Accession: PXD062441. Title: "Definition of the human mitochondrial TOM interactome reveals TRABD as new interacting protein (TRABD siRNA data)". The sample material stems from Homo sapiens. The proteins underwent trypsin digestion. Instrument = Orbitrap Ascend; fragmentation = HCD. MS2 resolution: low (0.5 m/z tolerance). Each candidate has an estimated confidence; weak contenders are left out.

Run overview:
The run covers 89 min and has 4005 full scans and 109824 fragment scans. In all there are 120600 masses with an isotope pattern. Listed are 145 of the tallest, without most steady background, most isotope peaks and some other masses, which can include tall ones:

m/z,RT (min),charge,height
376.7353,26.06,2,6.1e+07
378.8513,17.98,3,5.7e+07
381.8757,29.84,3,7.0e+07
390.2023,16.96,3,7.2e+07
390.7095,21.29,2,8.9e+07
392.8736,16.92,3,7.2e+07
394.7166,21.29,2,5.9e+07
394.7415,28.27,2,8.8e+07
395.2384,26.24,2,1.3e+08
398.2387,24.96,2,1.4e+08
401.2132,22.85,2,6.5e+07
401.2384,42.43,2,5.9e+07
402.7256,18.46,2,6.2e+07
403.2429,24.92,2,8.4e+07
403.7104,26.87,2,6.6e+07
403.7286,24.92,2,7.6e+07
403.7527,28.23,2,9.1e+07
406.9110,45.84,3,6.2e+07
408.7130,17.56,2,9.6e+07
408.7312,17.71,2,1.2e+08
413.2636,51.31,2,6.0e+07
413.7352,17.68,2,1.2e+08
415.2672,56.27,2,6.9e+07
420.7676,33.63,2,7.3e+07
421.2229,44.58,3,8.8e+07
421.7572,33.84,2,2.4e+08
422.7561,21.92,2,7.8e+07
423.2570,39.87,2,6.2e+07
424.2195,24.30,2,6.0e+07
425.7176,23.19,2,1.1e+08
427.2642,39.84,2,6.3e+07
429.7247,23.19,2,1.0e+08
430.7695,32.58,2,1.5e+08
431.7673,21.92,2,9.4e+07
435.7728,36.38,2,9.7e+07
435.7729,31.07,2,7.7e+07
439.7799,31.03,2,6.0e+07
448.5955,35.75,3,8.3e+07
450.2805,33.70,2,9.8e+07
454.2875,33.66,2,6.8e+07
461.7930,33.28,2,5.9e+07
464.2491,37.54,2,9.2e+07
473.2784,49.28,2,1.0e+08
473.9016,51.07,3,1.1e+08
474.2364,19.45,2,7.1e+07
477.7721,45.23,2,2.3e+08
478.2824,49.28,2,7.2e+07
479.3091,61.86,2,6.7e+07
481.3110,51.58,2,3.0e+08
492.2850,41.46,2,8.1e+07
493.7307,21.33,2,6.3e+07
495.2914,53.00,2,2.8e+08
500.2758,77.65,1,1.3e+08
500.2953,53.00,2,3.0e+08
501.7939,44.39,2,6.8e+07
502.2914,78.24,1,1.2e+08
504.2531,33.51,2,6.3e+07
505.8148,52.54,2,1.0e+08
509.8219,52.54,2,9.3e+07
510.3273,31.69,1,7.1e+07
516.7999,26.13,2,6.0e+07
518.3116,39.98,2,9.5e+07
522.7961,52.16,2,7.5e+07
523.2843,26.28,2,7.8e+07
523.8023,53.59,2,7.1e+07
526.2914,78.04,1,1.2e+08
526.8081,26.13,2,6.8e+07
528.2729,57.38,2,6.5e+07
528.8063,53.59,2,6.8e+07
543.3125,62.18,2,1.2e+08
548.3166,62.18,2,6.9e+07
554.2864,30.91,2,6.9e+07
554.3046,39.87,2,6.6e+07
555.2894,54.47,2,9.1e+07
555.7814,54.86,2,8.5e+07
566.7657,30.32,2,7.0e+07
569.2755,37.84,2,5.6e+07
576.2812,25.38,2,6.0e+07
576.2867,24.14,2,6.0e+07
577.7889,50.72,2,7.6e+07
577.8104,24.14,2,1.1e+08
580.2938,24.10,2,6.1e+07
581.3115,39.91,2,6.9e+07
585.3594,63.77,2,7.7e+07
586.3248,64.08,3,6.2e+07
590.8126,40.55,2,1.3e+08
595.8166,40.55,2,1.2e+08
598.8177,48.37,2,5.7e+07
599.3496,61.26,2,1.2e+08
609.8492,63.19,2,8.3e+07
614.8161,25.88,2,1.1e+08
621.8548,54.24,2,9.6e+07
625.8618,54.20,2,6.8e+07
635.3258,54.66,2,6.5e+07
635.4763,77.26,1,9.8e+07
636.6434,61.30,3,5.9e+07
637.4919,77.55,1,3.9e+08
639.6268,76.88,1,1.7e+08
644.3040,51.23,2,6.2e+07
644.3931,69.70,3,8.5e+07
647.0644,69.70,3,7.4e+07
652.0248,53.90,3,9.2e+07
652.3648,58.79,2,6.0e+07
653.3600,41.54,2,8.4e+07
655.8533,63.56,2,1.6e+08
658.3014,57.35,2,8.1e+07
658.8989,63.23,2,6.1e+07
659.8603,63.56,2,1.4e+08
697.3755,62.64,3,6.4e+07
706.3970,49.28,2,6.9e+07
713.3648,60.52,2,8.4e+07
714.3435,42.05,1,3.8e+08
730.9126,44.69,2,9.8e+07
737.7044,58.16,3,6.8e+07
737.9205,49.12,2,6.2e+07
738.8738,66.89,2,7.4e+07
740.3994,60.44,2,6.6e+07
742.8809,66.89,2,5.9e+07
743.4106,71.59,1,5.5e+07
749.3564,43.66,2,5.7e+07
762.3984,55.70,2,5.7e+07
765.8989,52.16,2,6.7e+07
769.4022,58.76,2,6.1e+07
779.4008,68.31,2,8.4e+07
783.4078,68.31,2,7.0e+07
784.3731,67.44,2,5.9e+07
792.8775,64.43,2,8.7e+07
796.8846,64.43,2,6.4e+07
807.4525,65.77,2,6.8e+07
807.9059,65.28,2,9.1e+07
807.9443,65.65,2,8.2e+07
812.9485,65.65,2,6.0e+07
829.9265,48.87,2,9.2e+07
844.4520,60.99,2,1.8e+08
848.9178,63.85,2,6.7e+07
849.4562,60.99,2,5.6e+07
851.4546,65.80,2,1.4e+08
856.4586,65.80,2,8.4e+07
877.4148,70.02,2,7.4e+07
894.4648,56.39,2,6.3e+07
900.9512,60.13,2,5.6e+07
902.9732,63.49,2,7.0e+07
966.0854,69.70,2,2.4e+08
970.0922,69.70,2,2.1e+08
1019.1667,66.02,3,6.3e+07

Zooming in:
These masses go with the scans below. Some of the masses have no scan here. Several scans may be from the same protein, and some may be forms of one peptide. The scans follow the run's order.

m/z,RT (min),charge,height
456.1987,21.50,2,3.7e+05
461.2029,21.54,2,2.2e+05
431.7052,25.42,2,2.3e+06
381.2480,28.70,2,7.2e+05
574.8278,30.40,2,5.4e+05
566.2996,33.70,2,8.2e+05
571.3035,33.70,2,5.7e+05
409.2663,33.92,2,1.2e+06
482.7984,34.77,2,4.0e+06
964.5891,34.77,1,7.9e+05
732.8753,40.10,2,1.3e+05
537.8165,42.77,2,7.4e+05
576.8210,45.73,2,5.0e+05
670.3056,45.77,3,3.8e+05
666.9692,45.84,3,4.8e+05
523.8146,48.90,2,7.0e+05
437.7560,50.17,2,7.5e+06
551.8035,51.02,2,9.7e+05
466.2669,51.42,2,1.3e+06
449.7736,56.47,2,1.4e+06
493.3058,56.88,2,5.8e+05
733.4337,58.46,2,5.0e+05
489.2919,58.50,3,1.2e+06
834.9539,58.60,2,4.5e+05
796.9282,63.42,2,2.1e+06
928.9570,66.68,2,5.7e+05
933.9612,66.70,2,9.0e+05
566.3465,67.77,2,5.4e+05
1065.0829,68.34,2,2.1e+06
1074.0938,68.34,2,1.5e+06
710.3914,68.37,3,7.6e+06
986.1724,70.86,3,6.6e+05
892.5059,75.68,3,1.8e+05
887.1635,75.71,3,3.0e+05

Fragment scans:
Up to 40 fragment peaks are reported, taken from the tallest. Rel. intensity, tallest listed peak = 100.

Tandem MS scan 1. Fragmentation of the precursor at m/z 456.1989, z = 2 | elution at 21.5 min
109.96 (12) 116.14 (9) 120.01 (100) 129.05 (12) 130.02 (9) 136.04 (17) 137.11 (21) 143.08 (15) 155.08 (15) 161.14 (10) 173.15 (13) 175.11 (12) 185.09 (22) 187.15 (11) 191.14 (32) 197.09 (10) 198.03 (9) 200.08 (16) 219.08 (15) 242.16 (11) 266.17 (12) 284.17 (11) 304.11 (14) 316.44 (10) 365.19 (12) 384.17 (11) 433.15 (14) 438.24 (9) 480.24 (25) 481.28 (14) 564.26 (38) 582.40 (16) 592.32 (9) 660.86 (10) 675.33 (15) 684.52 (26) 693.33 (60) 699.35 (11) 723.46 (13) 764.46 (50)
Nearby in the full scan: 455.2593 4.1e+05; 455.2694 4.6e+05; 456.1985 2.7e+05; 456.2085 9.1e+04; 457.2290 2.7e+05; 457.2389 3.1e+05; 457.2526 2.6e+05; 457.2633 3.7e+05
Ranked matches:
1. FAEMEER	99%
Fragment matches: y1 = 175.11; y2 = 304.11; y3 = 433.15; y4 = 564.26; y5 = 693.33; y6 = 764.46; b2 = 219.08; a2 = 191.14

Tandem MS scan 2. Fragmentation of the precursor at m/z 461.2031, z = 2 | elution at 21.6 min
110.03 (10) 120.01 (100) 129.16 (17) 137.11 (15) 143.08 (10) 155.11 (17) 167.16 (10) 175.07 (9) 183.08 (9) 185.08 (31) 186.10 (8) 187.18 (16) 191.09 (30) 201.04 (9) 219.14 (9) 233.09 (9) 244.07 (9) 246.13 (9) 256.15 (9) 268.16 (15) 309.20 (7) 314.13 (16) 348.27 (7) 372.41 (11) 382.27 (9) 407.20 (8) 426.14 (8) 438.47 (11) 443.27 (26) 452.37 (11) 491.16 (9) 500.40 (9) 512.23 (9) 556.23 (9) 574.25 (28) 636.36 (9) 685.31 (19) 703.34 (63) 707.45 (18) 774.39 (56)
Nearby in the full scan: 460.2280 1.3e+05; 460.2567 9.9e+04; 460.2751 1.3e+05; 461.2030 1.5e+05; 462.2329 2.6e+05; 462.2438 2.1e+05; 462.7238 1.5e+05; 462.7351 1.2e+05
Against scan 1, the neutral mass is about 10.01 Da heavier. Recurring here: scan 1's b2. Shifted by that mass: that scan's y1 to 185.08, y2 to 314.13, y3 to 443.27, y4 to 574.25, y5 to 703.34.
Ranked matches:
1. FAEMEER(+10)	99%
Fragment matches: y1 = 185.08; y2 = 314.13; y3 = 443.27; y4 = 574.25; y5 = 703.34; y6 = 774.39; b2 = 219.14; b3 = 348.27; y1-H2O = 167.16; y3-NH3 = 426.14; y4-H2O = 556.23; y5-H2O = 685.31; b2-H2O = 201.04; a2 = 191.09; precursor-H2O++ = 452.37

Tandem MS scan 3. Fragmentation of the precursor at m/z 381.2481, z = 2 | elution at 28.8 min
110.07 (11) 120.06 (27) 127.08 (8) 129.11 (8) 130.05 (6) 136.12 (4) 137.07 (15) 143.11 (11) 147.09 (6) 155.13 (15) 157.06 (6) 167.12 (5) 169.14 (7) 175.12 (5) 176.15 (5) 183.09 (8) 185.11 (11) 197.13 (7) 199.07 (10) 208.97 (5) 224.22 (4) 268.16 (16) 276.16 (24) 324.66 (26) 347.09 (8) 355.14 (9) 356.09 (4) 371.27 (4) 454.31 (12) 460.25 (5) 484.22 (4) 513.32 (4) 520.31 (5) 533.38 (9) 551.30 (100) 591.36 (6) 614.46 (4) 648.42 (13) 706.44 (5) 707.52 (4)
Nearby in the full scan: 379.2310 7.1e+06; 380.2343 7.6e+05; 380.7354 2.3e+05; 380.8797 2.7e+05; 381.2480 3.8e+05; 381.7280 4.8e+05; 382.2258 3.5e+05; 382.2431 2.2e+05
Ranked matches:
1. IPPVAVR(+10)	98%
Fragment matches: y1 = 185.11; y3 = 355.14; y4 = 454.31; y5 = 551.30; y5++ = 276.16; y6 = 648.42; y6++ = 324.66; y1-H2O = 167.12; y5-H2O = 533.38; b5-H2O = 460.25; a2 = 183.09

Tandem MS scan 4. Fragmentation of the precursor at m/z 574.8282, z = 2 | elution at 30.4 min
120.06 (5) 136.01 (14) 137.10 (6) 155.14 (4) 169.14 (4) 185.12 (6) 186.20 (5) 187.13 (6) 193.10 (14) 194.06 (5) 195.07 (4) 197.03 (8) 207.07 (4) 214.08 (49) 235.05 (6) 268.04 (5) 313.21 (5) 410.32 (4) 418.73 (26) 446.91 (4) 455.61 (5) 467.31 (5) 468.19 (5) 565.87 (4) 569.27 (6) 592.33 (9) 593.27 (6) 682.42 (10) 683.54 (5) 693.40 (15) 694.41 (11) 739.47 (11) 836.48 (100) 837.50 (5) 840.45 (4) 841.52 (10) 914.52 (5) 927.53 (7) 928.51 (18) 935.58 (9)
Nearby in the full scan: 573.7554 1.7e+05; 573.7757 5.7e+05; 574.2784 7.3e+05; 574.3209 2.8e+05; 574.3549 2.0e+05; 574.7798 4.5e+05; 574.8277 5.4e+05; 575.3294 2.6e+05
Ranked matches:
1. VNVPGSQAQLK(+8)	99%
Fragment matches: y1 = 155.14; y7 = 739.47; y8 = 836.48; y8++ = 418.73; y9 = 935.58; b2 = 214.08; b3 = 313.21; b4 = 410.32; b2-NH3 = 197.03; y6 or b7 = 682.42; precursor-H2O++ = 565.87; y8 13C = 837.50

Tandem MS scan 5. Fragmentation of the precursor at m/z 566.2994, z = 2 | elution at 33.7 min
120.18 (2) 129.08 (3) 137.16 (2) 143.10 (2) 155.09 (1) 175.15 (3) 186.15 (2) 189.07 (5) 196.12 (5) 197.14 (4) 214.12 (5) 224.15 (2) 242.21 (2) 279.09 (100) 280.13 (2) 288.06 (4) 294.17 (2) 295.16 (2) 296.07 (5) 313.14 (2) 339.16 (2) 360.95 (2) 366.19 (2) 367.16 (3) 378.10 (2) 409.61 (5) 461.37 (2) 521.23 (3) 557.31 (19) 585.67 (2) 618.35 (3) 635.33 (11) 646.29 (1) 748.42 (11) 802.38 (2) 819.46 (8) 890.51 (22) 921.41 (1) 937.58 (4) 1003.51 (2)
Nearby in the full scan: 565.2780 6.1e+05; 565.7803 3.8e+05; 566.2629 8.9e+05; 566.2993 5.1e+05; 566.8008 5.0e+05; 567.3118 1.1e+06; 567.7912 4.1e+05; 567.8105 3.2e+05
Ranked matches:
1. QLAALNC(cam)SVR	99%
Fragment matches: y1 = 175.15; y4 = 521.23; y5 = 635.33; y6 = 748.42; y7 = 819.46; y8 = 890.51; b2 = 242.21; y5-NH3 = 618.35; b2-H2O = 224.15; b3-H2O = 295.16; b3-NH3 = 296.07; b4-NH3 = 367.16; a2 = 214.12; precursor-H2O++ = 557.31

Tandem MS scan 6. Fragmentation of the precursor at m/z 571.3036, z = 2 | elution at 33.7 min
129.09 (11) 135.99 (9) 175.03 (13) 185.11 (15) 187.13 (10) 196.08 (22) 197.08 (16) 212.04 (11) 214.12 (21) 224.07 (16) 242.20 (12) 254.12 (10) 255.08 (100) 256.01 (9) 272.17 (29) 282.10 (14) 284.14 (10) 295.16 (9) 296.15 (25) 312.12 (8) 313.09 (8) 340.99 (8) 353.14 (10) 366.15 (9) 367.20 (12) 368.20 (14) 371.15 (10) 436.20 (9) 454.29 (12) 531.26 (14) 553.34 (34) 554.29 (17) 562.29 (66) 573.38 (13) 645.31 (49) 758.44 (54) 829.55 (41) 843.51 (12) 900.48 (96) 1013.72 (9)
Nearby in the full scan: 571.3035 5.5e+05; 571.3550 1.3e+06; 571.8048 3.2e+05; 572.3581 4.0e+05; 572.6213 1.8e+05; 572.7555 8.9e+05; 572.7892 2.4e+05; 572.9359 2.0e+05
Compared with scan 5, the neutral mass is about 10.01 Da heavier. Shared peaks include that scan's b2. Shifted by that mass: scan 5's y1 to 185.11, y4 to 531.26, y5 to 645.31, y6 to 758.44, y7 to 829.55.
Ranked matches:
1. QLAALNC(cam)SVR(+10)	99%
Fragment matches: y1 = 185.11; y2 = 284.14; y3 = 371.15; y4 = 531.26; y5 = 645.31; y6 = 758.44; y7 = 829.55; y8 = 900.48; b2 = 242.20; y3-H2O = 353.14; b2-H2O = 224.07; b3-H2O = 295.16; b3-NH3 = 296.15; b4-H2O = 366.15; b4-NH3 = 367.20; a2 = 214.12; precursor-H2O++ = 562.29

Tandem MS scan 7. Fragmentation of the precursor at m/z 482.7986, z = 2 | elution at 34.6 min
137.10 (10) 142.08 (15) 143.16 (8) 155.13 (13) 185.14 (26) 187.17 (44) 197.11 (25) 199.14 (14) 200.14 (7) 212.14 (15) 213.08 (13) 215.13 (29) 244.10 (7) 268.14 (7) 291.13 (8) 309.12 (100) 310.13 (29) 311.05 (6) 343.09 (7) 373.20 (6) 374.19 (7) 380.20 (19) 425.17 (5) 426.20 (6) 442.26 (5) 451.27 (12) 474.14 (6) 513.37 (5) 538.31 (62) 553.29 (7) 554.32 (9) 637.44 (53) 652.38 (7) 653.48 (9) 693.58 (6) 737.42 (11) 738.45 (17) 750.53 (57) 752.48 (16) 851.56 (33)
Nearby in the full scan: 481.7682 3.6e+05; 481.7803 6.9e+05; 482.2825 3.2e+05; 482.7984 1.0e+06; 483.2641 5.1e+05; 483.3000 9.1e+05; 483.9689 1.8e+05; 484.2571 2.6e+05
Ranked matches:
1. ITLVSAAPGK(+8)	99%
Fragment matches: y1 = 155.13; y2 = 212.14; y3 = 309.12; y4 = 380.20; y5 = 451.27; y6 = 538.31; y7 = 637.44; y8 = 750.53; y9 = 851.56; y9++ = 426.20; b2 = 215.13; y1-H2O = 137.10; y3-H2O = 291.13; b2-H2O = 197.11; a2 = 187.17

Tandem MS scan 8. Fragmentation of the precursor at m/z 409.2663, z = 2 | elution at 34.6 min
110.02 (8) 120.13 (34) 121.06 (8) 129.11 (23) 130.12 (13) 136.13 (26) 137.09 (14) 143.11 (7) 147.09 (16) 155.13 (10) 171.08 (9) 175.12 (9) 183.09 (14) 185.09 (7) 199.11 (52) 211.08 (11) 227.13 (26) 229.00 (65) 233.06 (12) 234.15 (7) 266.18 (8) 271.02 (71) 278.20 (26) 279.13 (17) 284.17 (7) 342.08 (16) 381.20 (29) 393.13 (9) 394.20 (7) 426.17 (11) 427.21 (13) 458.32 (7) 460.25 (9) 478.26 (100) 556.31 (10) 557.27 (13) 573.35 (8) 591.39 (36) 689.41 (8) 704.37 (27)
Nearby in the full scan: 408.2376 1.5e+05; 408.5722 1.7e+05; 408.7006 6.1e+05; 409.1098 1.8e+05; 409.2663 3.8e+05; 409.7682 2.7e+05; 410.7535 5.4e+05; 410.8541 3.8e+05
Ranked matches:
1. IILPPEK(+8)	99%
Fragment matches: y1 = 155.13; y2 = 284.17; y3 = 381.20; y4 = 478.26; y5 = 591.39; y6 = 704.37; b2 = 227.13; y2-H2O = 266.18; y4-H2O = 460.25; y5-H2O = 573.35; a2 = 199.11

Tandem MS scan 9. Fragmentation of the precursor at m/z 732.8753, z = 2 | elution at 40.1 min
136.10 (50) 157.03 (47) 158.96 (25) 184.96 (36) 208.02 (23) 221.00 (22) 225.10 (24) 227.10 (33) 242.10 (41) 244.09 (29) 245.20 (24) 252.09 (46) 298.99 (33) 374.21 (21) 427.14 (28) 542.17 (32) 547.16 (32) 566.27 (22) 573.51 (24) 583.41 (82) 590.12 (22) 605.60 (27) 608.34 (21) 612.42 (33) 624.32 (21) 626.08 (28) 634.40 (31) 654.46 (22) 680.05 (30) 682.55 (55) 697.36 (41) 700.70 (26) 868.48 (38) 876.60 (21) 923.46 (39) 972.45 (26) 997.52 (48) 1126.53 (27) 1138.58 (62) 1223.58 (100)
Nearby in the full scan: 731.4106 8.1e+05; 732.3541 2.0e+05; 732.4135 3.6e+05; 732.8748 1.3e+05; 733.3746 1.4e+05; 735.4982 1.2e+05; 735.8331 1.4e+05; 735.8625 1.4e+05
Ranked matches:
1. LQPEEADVPAYPK(+8)	99%
Fragment matches: y2 = 252.09; y5 = 583.41; y6 = 682.55; y8 = 868.48; y9 = 997.52; y10 = 1126.53; y11 = 1223.58; y11++ = 612.42; b2 = 242.10; y5-NH3 = 566.27; b2-NH3 = 225.10; Imm-Y = 136.10

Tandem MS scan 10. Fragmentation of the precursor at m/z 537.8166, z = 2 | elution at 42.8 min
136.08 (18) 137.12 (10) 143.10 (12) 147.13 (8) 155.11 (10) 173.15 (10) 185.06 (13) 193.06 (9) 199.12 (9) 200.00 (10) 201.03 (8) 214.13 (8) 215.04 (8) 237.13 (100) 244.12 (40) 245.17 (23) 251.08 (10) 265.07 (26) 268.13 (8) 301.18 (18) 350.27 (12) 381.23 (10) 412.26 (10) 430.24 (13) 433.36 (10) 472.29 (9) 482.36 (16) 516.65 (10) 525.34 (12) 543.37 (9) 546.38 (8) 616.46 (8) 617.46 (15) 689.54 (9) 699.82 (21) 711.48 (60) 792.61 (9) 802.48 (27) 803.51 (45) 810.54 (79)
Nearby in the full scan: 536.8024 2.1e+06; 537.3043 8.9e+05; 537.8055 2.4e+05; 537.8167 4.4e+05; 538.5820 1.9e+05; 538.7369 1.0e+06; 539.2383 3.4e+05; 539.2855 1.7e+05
Ranked matches:
1. TYVTQTLLK(+8)	99%
Fragment matches: y1 = 155.11; y2 = 268.13; y3 = 381.23; y4 = 482.36; y6 = 711.48; y7 = 810.54; b2 = 265.07; a2 = 237.13; Imm-Y = 136.08

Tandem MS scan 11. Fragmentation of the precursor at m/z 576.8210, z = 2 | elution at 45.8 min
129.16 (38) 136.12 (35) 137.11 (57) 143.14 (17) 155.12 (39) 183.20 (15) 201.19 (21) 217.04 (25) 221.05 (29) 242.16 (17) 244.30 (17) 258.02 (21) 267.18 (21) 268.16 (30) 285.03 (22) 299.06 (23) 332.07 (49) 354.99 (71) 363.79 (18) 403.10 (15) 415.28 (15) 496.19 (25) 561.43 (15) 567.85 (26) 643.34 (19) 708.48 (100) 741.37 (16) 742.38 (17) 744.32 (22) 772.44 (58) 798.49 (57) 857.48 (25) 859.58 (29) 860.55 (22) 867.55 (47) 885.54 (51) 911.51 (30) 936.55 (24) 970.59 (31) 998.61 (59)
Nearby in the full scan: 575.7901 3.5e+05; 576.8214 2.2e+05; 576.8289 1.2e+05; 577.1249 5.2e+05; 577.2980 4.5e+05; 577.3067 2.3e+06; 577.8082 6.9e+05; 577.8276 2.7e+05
Ranked matches:
1. R(+10)DVDFELIK(+8)	99%
Fragment matches: y1 = 155.12; y2 = 268.16; y6 = 772.44; b4 = 496.19; b5 = 643.34; b7 = 885.54; b8 = 998.61; y1-H2O = 137.11; a6 = 744.32; a7 = 857.48; precursor-H2O++ = 567.85

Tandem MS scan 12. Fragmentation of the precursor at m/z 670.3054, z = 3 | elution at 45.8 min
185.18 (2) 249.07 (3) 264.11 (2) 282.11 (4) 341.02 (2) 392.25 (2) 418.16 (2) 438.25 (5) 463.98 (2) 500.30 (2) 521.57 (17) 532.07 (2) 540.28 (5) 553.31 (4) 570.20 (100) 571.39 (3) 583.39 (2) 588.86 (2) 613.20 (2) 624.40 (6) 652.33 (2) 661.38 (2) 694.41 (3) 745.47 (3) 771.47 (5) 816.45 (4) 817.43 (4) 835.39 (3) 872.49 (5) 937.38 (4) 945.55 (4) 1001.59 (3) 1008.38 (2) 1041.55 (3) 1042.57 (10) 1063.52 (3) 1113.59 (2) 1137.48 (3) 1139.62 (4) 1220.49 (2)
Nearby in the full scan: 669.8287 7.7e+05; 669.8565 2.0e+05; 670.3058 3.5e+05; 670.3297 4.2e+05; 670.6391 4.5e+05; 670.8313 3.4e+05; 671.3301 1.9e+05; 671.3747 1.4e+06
Ranked matches:
1. HLC(cam)EPGADGAETFADGVPR(+10)	99%
Fragment matches: y1 = 185.18; y2 = 282.11; y4 = 438.25; y5 = 553.31; y6 = 624.40; y7 = 771.47; y8 = 872.49; y9 = 1001.59; b4 = 540.28; b6 = 694.41; b9 = 937.38; b10 = 1008.38; b11 = 1137.48; y2-H2O = 264.11; b12-H2O = 1220.49

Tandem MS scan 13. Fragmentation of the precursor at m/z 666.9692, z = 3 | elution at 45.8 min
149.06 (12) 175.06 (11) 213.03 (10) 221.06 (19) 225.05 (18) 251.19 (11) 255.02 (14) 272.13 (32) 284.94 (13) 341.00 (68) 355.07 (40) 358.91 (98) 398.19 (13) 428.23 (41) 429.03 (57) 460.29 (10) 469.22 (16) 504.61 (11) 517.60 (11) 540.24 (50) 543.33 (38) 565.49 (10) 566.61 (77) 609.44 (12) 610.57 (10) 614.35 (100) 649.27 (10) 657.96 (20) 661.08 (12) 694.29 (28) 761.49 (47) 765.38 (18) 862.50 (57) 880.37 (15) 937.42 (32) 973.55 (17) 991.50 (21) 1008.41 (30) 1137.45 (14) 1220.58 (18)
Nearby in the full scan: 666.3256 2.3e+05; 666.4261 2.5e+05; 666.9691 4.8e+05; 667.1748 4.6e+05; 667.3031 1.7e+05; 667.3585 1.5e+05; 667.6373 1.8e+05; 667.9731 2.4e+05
Against scan 12, the neutral mass is about 10.01 Da lighter. The peaks in common include scan 12's b4, b6, b9, b10 and b11. Shifted by that mass: scan 12's y1 to 175.06, y2 to 272.13, y4 to 428.23, y5 to 543.33, y6 to 614.35.
Ranked matches:
1. HLC(cam)EPGADGAETFADGVPR	99%
Fragment matches: y1 = 175.06; y2 = 272.13; y4 = 428.23; y5 = 543.33; y6 = 614.35; y7 = 761.49; y8 = 862.50; y9 = 991.50; b2 = 251.19; b4 = 540.24; b6 = 694.29; b7 = 765.38; b8 = 880.37; b9 = 937.42; b9++ = 469.22; b10 = 1008.41; b10++ = 504.61; b11 = 1137.45; b9-H2O++ = 460.29; b12-H2O = 1220.58; precursor-H2O+++ = 661.08

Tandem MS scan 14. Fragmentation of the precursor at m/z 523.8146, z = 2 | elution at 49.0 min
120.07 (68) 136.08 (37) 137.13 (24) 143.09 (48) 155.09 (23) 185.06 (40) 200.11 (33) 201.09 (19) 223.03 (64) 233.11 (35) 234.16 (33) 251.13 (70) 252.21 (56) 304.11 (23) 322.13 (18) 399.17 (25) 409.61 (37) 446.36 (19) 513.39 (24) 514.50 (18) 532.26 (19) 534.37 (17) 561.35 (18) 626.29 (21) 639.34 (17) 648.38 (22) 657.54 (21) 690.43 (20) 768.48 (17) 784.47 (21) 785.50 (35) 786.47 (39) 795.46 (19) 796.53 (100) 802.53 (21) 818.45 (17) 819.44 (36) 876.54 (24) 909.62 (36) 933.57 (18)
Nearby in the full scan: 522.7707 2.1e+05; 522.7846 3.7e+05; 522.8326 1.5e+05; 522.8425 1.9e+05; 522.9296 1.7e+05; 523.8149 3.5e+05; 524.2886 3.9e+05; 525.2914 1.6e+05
Ranked matches:
1. HLAVLNFPK(+8)	99%
Fragment matches: y1 = 155.09; y2 = 252.21; y3 = 399.17; y4 = 513.39; y5 = 626.29; y7 = 796.53; y8 = 909.62; b2 = 251.13; b3 = 322.13; b5 = 534.37; b6 = 648.38; b7 = 795.46; b2-H2O = 233.11; b3-H2O = 304.11; a2 = 223.03; Imm-F = 120.07

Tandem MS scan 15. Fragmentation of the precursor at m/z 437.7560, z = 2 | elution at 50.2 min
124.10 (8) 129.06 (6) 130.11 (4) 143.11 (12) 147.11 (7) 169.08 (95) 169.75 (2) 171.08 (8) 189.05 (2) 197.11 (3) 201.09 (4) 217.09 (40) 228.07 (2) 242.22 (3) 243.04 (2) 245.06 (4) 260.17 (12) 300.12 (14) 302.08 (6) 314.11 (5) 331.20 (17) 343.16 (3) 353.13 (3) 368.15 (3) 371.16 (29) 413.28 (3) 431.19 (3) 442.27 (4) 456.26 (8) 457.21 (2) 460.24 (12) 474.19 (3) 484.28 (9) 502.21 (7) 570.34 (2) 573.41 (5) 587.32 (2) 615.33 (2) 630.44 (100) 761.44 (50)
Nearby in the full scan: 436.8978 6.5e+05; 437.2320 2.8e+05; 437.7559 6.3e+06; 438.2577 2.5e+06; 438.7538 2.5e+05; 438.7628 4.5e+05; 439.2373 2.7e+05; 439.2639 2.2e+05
Ranked matches:
1. LMGLEALK	99%
Fragment matches: y1 = 147.11; y2 = 260.17; y3 = 331.20; y4 = 460.24; y5 = 573.41; y6 = 630.44; y7 = 761.44; b2 = 245.06; b3 = 302.08; b6 = 615.33; y1-H2O = 129.06; y2-H2O = 242.22; y3-NH3 = 314.11; y4-H2O = 442.27; a2 = 217.09; a6 = 587.32

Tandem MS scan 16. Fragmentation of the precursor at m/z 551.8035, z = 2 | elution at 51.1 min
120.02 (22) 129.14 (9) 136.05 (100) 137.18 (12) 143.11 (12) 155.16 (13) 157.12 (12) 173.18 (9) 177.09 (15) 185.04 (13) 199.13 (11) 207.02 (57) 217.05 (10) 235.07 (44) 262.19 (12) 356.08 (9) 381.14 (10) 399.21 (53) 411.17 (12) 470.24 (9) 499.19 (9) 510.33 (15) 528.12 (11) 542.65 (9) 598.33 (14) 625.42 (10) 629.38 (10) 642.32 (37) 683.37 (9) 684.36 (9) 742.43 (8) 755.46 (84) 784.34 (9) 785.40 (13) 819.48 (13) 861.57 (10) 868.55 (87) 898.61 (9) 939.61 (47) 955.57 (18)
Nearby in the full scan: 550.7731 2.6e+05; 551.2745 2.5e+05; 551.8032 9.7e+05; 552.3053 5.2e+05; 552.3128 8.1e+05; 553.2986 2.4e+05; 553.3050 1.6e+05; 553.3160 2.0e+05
Ranked matches:
1. YAILNEPFK(+8)	99%
Fragment matches: y1 = 155.16; y3 = 399.21; y5 = 642.32; y6 = 755.46; y7 = 868.55; y8 = 939.61; y8++ = 470.24; b2 = 235.07; y4-H2O = 510.33; b2-H2O = 217.05; b7-NH3 = 784.34; a2 = 207.02; precursor-H2O++ = 542.65; Imm-F = 120.02

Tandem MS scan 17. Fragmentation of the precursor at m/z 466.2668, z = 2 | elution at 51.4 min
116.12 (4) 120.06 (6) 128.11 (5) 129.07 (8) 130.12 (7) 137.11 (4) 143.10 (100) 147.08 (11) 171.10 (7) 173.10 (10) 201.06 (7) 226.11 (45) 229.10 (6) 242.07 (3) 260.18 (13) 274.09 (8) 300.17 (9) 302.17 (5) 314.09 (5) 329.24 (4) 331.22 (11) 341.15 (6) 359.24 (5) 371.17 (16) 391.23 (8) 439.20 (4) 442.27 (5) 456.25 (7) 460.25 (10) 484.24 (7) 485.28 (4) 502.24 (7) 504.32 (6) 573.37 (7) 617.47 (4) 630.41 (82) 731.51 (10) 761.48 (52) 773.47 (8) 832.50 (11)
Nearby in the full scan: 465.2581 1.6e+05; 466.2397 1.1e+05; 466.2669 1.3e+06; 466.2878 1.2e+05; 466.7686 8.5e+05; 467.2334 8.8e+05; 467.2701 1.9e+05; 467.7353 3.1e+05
Against scan 15, the neutral mass is about 57.02 Da heavier. Recurring here: scan 15's y1, y2, y3, y4, y5, y6 and y7. Shifted by that mass: that scan's b2 to 302.17, b3 to 359.24.
Ranked matches:
1. (cam)-LMGLEALK	85%
Fragment matches: y1 = 147.08; y2 = 260.18; y3 = 331.22; y4 = 460.25; y5 = 573.37; y6 = 630.41; y7 = 761.48; b1 = 171.10; b2 = 302.17; b3 = 359.24; y1-H2O = 129.07; y2-H2O = 242.07; y3-NH3 = 314.09; y4-H2O = 442.27; b3-H2O = 341.15; a1 = 143.10; a2 = 274.09

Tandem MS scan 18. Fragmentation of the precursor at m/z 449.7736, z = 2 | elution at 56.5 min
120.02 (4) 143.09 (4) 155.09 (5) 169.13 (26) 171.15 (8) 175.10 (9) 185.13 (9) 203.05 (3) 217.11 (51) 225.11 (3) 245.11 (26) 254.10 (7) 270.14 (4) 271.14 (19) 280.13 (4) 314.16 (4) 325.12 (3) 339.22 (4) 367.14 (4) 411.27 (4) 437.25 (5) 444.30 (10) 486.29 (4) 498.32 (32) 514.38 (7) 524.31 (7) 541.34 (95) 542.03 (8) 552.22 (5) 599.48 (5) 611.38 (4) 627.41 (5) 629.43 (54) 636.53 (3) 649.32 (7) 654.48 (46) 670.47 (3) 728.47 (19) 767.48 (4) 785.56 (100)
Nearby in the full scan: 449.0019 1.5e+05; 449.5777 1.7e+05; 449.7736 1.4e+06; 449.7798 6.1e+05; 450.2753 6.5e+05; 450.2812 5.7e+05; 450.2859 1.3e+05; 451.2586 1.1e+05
Ranked matches:
1. IGVMSLIR(+10)	99%
Fragment matches: y1 = 185.13; y3 = 411.27; y4 = 498.32; y5 = 629.43; y6 = 728.47; y7 = 785.56; b2 = 171.15; b3 = 270.14; y5-H2O = 611.38; y7-H2O = 767.48; a2 = 143.09

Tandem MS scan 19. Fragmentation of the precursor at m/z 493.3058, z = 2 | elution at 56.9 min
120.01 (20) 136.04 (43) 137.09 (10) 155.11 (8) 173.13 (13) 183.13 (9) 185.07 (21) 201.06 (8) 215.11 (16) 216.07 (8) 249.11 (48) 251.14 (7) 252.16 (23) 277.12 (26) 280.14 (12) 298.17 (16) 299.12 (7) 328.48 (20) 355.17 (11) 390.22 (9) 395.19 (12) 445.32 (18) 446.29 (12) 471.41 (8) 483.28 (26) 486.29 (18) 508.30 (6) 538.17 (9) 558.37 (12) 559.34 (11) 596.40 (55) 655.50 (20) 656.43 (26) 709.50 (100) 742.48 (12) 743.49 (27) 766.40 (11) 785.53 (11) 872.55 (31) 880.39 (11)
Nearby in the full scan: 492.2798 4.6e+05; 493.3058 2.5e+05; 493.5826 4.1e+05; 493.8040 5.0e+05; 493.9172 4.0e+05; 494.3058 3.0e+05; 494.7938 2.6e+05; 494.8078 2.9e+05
Ranked matches:
1. LYLLQGIR(+10)	99%
Fragment matches: y1 = 185.07; y2 = 298.17; y3 = 355.17; y4 = 483.28; y5 = 596.40; y6 = 709.50; y7 = 872.55; b2 = 277.12; b3 = 390.22; y2-H2O = 280.14; a2 = 249.11; Imm-Y = 136.04

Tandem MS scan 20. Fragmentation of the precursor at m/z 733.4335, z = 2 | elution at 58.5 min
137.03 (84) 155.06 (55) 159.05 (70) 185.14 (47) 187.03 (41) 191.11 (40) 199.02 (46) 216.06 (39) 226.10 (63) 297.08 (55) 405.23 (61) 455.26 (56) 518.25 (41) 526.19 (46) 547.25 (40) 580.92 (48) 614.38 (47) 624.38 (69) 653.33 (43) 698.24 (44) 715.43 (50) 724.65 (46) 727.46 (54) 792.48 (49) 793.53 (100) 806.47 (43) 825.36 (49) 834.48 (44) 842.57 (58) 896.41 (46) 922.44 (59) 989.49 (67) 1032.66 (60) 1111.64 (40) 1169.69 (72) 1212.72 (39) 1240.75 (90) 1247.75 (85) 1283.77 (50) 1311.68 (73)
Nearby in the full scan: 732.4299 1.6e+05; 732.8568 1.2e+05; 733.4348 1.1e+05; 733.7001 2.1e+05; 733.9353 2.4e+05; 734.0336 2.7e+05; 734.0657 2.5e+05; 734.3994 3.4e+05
Ranked matches:
1. AFSQFVR(+10)PLIAAK(+8)	99%
Fragment matches: y1 = 155.06; y2 = 226.10; y3 = 297.08; y9 = 1032.66; y10++ = 580.92; y11 = 1247.75; y11++ = 624.38; b10 = 1169.69; b11 = 1240.75; b12 = 1311.68; y1-H2O = 137.03; a2 = 191.11; precursor-H2O++ = 724.65

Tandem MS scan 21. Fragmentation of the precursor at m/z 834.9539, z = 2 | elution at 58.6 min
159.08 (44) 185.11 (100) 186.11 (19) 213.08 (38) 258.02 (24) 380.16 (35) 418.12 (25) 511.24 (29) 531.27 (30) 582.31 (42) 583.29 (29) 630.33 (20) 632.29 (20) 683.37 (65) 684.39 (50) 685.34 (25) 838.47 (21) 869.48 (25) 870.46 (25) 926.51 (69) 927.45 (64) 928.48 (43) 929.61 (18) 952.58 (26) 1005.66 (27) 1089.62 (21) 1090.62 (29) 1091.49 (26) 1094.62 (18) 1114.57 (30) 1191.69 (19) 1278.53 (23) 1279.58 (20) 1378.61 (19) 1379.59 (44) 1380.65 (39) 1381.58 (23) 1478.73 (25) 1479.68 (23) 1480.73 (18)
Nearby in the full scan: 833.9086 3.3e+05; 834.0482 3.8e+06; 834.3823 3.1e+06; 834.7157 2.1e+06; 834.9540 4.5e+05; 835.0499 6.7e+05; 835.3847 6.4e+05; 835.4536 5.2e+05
Ranked matches:
1. VAFGSLAANGPTTLVDK(+8)	70%
Fragment matches: y8 = 838.47; y9 = 952.58; y11 = 1094.62; y10-H2O = 1005.66; b10-H2O = 870.46

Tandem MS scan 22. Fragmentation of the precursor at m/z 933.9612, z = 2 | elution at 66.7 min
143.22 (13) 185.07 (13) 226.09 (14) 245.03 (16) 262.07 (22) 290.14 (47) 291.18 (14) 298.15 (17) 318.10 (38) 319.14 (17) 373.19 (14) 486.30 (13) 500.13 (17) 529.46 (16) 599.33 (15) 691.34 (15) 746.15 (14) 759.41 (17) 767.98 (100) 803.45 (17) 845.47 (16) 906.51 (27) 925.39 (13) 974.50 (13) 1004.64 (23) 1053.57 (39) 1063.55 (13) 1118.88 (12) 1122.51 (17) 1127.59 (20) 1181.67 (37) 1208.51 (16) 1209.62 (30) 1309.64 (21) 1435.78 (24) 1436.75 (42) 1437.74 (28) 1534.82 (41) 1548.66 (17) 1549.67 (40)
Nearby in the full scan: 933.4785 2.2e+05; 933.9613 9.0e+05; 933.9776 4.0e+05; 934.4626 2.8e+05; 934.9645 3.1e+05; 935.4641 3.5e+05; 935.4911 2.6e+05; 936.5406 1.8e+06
Ranked matches:
1. FNAPGAQQFC(cam)FLLSTR(+10)	99%
Fragment matches: y1 = 185.07; y3 = 373.19; y4 = 486.30; y5 = 599.33; y7 = 906.51; y8 = 1053.57; y9 = 1181.67; y10 = 1309.64; y11++ = 691.34; y12 = 1437.74; y13 = 1534.82; y13++ = 767.98; y14++ = 803.45; b2 = 262.07; b2-NH3 = 245.03

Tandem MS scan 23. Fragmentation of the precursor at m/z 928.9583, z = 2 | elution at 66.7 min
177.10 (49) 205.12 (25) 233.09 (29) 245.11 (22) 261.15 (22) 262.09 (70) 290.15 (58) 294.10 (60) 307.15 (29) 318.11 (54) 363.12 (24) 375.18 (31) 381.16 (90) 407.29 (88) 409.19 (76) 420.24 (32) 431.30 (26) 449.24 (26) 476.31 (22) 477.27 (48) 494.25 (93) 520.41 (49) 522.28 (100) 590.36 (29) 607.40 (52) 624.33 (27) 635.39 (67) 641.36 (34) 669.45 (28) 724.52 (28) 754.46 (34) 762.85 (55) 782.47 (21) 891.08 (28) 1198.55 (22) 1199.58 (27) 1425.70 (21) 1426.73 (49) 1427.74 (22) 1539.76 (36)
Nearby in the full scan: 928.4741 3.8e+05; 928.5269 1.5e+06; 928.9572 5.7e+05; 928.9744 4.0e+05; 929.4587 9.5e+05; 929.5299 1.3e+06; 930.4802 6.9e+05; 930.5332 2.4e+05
Compared with scan 22, this peptide measures about 10.01 Da lighter. Shared peaks include scan 22's b2. Moved by the same mass, divided by the ion's charge: scan 22's y3 to 363.12, y4 to 476.31, y13++ to 762.85.
Ranked matches:
1. FNAPGAQQFC(cam)FLLSTR	90%
Fragment matches: y3 = 363.12; y4 = 476.31; y8++ = 522.28; y13++ = 762.85; b2 = 262.09; b2-NH3 = 245.11; b7-NH3 = 669.45

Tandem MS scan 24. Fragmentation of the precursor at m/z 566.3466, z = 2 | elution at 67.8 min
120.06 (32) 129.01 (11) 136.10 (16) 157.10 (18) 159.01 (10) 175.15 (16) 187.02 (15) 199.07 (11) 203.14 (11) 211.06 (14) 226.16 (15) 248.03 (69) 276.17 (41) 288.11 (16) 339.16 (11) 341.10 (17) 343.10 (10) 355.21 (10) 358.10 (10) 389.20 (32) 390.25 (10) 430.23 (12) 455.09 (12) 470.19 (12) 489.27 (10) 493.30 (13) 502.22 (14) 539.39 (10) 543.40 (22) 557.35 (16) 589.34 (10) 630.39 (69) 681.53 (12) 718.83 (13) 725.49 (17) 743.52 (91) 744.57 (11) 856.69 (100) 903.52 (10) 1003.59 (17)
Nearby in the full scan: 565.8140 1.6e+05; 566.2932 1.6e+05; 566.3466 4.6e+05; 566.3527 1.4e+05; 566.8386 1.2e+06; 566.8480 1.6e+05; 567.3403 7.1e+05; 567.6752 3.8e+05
Ranked matches:
1. (cam)-AFLLSLAALR	85%
Fragment matches: y1 = 175.15; y2 = 288.11; y4 = 430.23; y5 = 543.40; y6 = 630.39; y7 = 743.52; y8 = 856.69; y9 = 1003.59; b1 = 129.01; b2 = 276.17; b3 = 389.20; b4 = 502.22; b5 = 589.34; y1-H2O = 157.10; y7-H2O = 725.49; a2 = 248.03; precursor-H2O++ = 557.35; Imm-F = 120.06; b3 13C = 390.25; y7 13C = 744.57

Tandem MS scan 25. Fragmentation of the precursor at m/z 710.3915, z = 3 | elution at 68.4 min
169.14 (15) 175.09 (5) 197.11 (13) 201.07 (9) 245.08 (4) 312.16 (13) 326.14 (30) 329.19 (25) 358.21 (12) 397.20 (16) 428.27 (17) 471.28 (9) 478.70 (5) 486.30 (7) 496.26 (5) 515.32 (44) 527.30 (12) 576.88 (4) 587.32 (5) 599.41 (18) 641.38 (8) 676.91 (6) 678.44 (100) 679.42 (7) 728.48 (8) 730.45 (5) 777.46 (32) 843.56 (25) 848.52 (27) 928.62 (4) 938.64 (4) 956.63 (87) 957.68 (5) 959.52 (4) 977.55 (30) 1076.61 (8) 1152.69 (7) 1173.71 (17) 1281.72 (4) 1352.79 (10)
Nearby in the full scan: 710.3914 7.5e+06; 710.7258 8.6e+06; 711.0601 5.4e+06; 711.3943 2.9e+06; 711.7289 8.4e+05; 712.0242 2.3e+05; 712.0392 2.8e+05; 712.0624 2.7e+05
Ranked matches:
1. DLEKPFLLPVEAVYSVPGR	99%
Fragment matches: y1 = 175.09; y3 = 329.19; y4 = 428.27; y5 = 515.32; y6 = 678.44; y7 = 777.46; y8 = 848.52; y9 = 977.55; y10 = 1076.61; y11 = 1173.71; y11++ = 587.32; b3 = 358.21; b4 = 486.30; b6 = 730.45; b7 = 843.56; b8 = 956.63; b8++ = 478.70; b9++ = 527.30; b10 = 1152.69; b10++ = 576.88; b11 = 1281.72; b11++ = 641.38; b12 = 1352.79; b12++ = 676.91; y3-NH3 = 312.16; y9-H2O = 959.52; b8-H2O = 938.64; a2 = 201.07; a8 = 928.62; y6 13C = 679.42; b8 13C = 957.68

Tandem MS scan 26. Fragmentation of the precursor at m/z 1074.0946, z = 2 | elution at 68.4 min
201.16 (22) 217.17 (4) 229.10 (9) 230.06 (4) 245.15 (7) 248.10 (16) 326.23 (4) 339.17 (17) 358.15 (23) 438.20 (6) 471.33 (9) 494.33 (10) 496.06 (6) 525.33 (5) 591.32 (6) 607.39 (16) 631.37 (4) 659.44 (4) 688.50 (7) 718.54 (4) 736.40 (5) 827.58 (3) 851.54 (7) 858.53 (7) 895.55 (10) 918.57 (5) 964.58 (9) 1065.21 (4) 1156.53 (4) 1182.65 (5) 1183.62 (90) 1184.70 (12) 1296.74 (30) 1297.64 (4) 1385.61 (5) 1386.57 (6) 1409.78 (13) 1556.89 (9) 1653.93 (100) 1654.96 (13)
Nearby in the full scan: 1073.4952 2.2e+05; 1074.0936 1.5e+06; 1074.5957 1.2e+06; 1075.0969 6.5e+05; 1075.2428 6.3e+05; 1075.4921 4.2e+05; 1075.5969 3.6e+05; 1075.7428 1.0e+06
Ranked matches:
1. DLEK(+8)PFLLPVEAVYSVPGR(+10)	99%
Fragment matches: y3 = 339.17; y4 = 438.20; y5 = 525.33; y6 = 688.50; y8 = 858.53; y11 = 1183.62; y12 = 1296.74; y13 = 1409.78; y14 = 1556.89; y15 = 1653.93; y15++ = 827.58; y16++ = 895.55; b2 = 229.10; b3 = 358.15; b4 = 494.33; b5 = 591.32; b7 = 851.54; b8 = 964.58; a2 = 201.16; precursor-H2O++ = 1065.21; y11 13C = 1184.70; y12 13C = 1297.64; y15 13C = 1654.96

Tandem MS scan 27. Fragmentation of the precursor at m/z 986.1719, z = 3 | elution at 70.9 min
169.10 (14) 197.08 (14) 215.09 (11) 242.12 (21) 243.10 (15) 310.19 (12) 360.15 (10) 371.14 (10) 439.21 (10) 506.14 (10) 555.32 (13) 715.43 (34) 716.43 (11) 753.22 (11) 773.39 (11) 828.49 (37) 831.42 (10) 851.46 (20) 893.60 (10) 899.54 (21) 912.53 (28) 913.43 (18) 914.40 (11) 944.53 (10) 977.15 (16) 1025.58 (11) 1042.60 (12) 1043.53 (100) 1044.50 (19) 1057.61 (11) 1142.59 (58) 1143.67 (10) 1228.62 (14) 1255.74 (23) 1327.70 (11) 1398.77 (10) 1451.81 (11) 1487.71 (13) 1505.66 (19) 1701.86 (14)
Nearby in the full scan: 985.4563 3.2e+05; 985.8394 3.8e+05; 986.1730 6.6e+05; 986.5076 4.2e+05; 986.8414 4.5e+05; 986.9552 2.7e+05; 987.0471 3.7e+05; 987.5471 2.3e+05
Ranked matches:
1. ELLTEFGYK(+8)GEETPVIVGSALC(cam)ALEGR(+10)	90%
Fragment matches: y2 = 242.12; y3 = 371.14; y5 = 555.32; y6 = 715.43; y7 = 828.49; y8 = 899.54; y10 = 1043.53; y11 = 1142.59; y12 = 1255.74; y14 = 1451.81; b13 = 1505.66; b13++ = 753.22; b15 = 1701.86; b15++ = 851.46; y10-H2O = 1025.58; b4-H2O = 439.21; b7-NH3 = 773.39; b13-H2O = 1487.71; b18-H2O++ = 977.15; a2 = 215.09; y6 13C = 716.43; y10 13C = 1044.50; y11 13C = 1143.67

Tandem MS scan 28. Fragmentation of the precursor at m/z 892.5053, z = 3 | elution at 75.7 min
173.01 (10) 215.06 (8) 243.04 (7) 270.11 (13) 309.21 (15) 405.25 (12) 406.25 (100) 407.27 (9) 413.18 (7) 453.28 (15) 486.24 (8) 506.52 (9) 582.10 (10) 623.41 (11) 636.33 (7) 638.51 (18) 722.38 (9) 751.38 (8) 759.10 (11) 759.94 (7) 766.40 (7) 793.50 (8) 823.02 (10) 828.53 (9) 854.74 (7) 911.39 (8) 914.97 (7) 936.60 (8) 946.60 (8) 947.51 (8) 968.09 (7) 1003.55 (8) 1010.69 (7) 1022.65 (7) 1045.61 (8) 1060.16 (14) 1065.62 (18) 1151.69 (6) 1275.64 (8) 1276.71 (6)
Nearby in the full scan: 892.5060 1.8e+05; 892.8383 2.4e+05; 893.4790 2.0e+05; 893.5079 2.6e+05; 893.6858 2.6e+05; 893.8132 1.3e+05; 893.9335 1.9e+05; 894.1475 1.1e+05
Ranked matches:
1. LTEVK(+8)DELEPLLELVEQGIIPPGK(+8)	99%
Fragment matches: y3 = 309.21; y4 = 406.25; y9 = 946.60; y10 = 1045.61; b2 = 215.06; b8 = 936.60; b9 = 1065.62; b10++ = 582.10; b11 = 1275.64; b11++ = 638.51; b18++ = 1022.65; y4 13C = 407.27; b11 13C = 1276.71

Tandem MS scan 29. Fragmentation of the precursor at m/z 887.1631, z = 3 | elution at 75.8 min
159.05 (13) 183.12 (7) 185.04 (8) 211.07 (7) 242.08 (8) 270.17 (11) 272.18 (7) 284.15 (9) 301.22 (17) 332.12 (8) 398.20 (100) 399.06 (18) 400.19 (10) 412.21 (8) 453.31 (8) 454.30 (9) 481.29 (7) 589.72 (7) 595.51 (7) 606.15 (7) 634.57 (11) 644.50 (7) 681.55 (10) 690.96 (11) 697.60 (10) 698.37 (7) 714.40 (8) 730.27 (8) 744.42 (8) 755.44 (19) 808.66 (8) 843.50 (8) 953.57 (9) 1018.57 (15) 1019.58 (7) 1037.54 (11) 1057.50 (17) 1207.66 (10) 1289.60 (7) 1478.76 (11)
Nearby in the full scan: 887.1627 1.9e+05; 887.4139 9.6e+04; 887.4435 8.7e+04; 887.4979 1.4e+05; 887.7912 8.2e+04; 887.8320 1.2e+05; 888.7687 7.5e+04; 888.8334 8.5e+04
Ranked matches:
1. LTEVKDELEPLLELVEQGIIPPGK	90%
Fragment matches: y3 = 301.22; y4 = 398.20; y7 = 681.55; y10 = 1037.54; b9 = 1057.50; b11++ = 634.57; b12++ = 690.96; b13++ = 755.44; b18++ = 1018.57; y3-NH3 = 284.15; y14-H2O++ = 744.42; y4 13C = 399.06

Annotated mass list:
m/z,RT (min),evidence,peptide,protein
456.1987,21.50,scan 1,FAEMEER,CHD4
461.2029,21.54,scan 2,FAEMEER(+10),CHD4
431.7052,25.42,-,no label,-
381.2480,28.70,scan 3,IPPVAVR(+10),CHD4 (or a close relative)
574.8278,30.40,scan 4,VNVPGSQAQLK(+8),NUCB1
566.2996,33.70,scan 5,QLAALNC(cam)SVR,NUP50
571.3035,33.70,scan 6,QLAALNC(cam)SVR(+10),NUP50
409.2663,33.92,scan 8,IILPPEK(+8),TUFM
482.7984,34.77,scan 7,ITLVSAAPGK(+8),ACOT13
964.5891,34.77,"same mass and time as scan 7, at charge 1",ITLVSAAPGK(+8),ACOT13
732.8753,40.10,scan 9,LQPEEADVPAYPK(+8),DIDO1
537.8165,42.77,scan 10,TYVTQTLLK(+8),ORC5
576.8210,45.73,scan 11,R(+10)DVDFELIK(+8),CCT5
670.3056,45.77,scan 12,HLC(cam)EPGADGAETFADGVPR(+10),CHD4 (or a close relative)
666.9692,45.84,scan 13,HLC(cam)EPGADGAETFADGVPR,CHD4 (or a close relative)
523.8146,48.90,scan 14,HLAVLNFPK(+8),ORC5
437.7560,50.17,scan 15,LMGLEALK,CCT5
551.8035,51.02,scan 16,YAILNEPFK(+8),CHD4
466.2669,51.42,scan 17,(cam)-LMGLEALK,CCT5
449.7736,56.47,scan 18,IGVMSLIR(+10),CHD4
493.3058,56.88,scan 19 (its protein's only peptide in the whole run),LYLLQGIR(+10),NUB1 (rests on one peptide)
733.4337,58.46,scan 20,AFSQFVR(+10)PLIAAK(+8),CHD4
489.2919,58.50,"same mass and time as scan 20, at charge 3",AFSQFVR(+10)PLIAAK(+8),CHD4
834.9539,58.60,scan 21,VAFGSLAANGPTTLVDK(+8) (uncertain),"NUP50, if the peptide is right"
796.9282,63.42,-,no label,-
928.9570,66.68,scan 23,FNAPGAQQFC(cam)FLLSTR,CHD4 (or a close relative)
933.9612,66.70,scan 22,FNAPGAQQFC(cam)FLLSTR(+10),CHD4 (or a close relative)
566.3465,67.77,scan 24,(cam)-AFLLSLAALR,PLD3
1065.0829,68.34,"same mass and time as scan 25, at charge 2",DLEKPFLLPVEAVYSVPGR,TUFM
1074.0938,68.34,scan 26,DLEK(+8)PFLLPVEAVYSVPGR(+10),TUFM
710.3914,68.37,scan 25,DLEKPFLLPVEAVYSVPGR,TUFM
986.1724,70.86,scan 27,ELLTEFGYK(+8)GEETPVIVGSALC(cam)ALEGR(+10),TUFM
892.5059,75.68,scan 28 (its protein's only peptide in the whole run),LTEVK(+8)DELEPLLELVEQGIIPPGK(+8),UTP3 (rests on one peptide)
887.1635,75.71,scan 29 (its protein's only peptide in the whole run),LTEVKDELEPLLELVEQGIIPPGK,UTP3 (rests on one peptide)

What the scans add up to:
- Scans 1, 2, 3, 12, 13, 16, 18, 20, 22 and 23: 7 peptides of Chromodomain-helicase-DNA-binding protein 4 (CHD4, Q14839). These scans cover residues 180-192, 605-611, 1112-1127, 1466-1484, 1496-1503, 1758-1766 and 1878-1884 of its 1912 residues. 3 of the peptides could also come from a close relative.
- Scans 8, 25, 26 and 27: 3 peptides of Elongation factor Tu, mitochondrial (TUFM, P49411). These scans cover residues 204-230, 256-274 and 392-398 of its 455 residues.
- Scans 10 and 14: 2 peptides of Origin recognition complex subunit 5 (ORC5, O43913). These scans cover residues 44-52 and 227-235 of its 435 residues.
- Scans 11, 15 and 17: 2 peptides of T-complex protein 1 subunit epsilon (CCT5, P48643). These scans cover residues 28-35 and 202-210 of its 541 residues.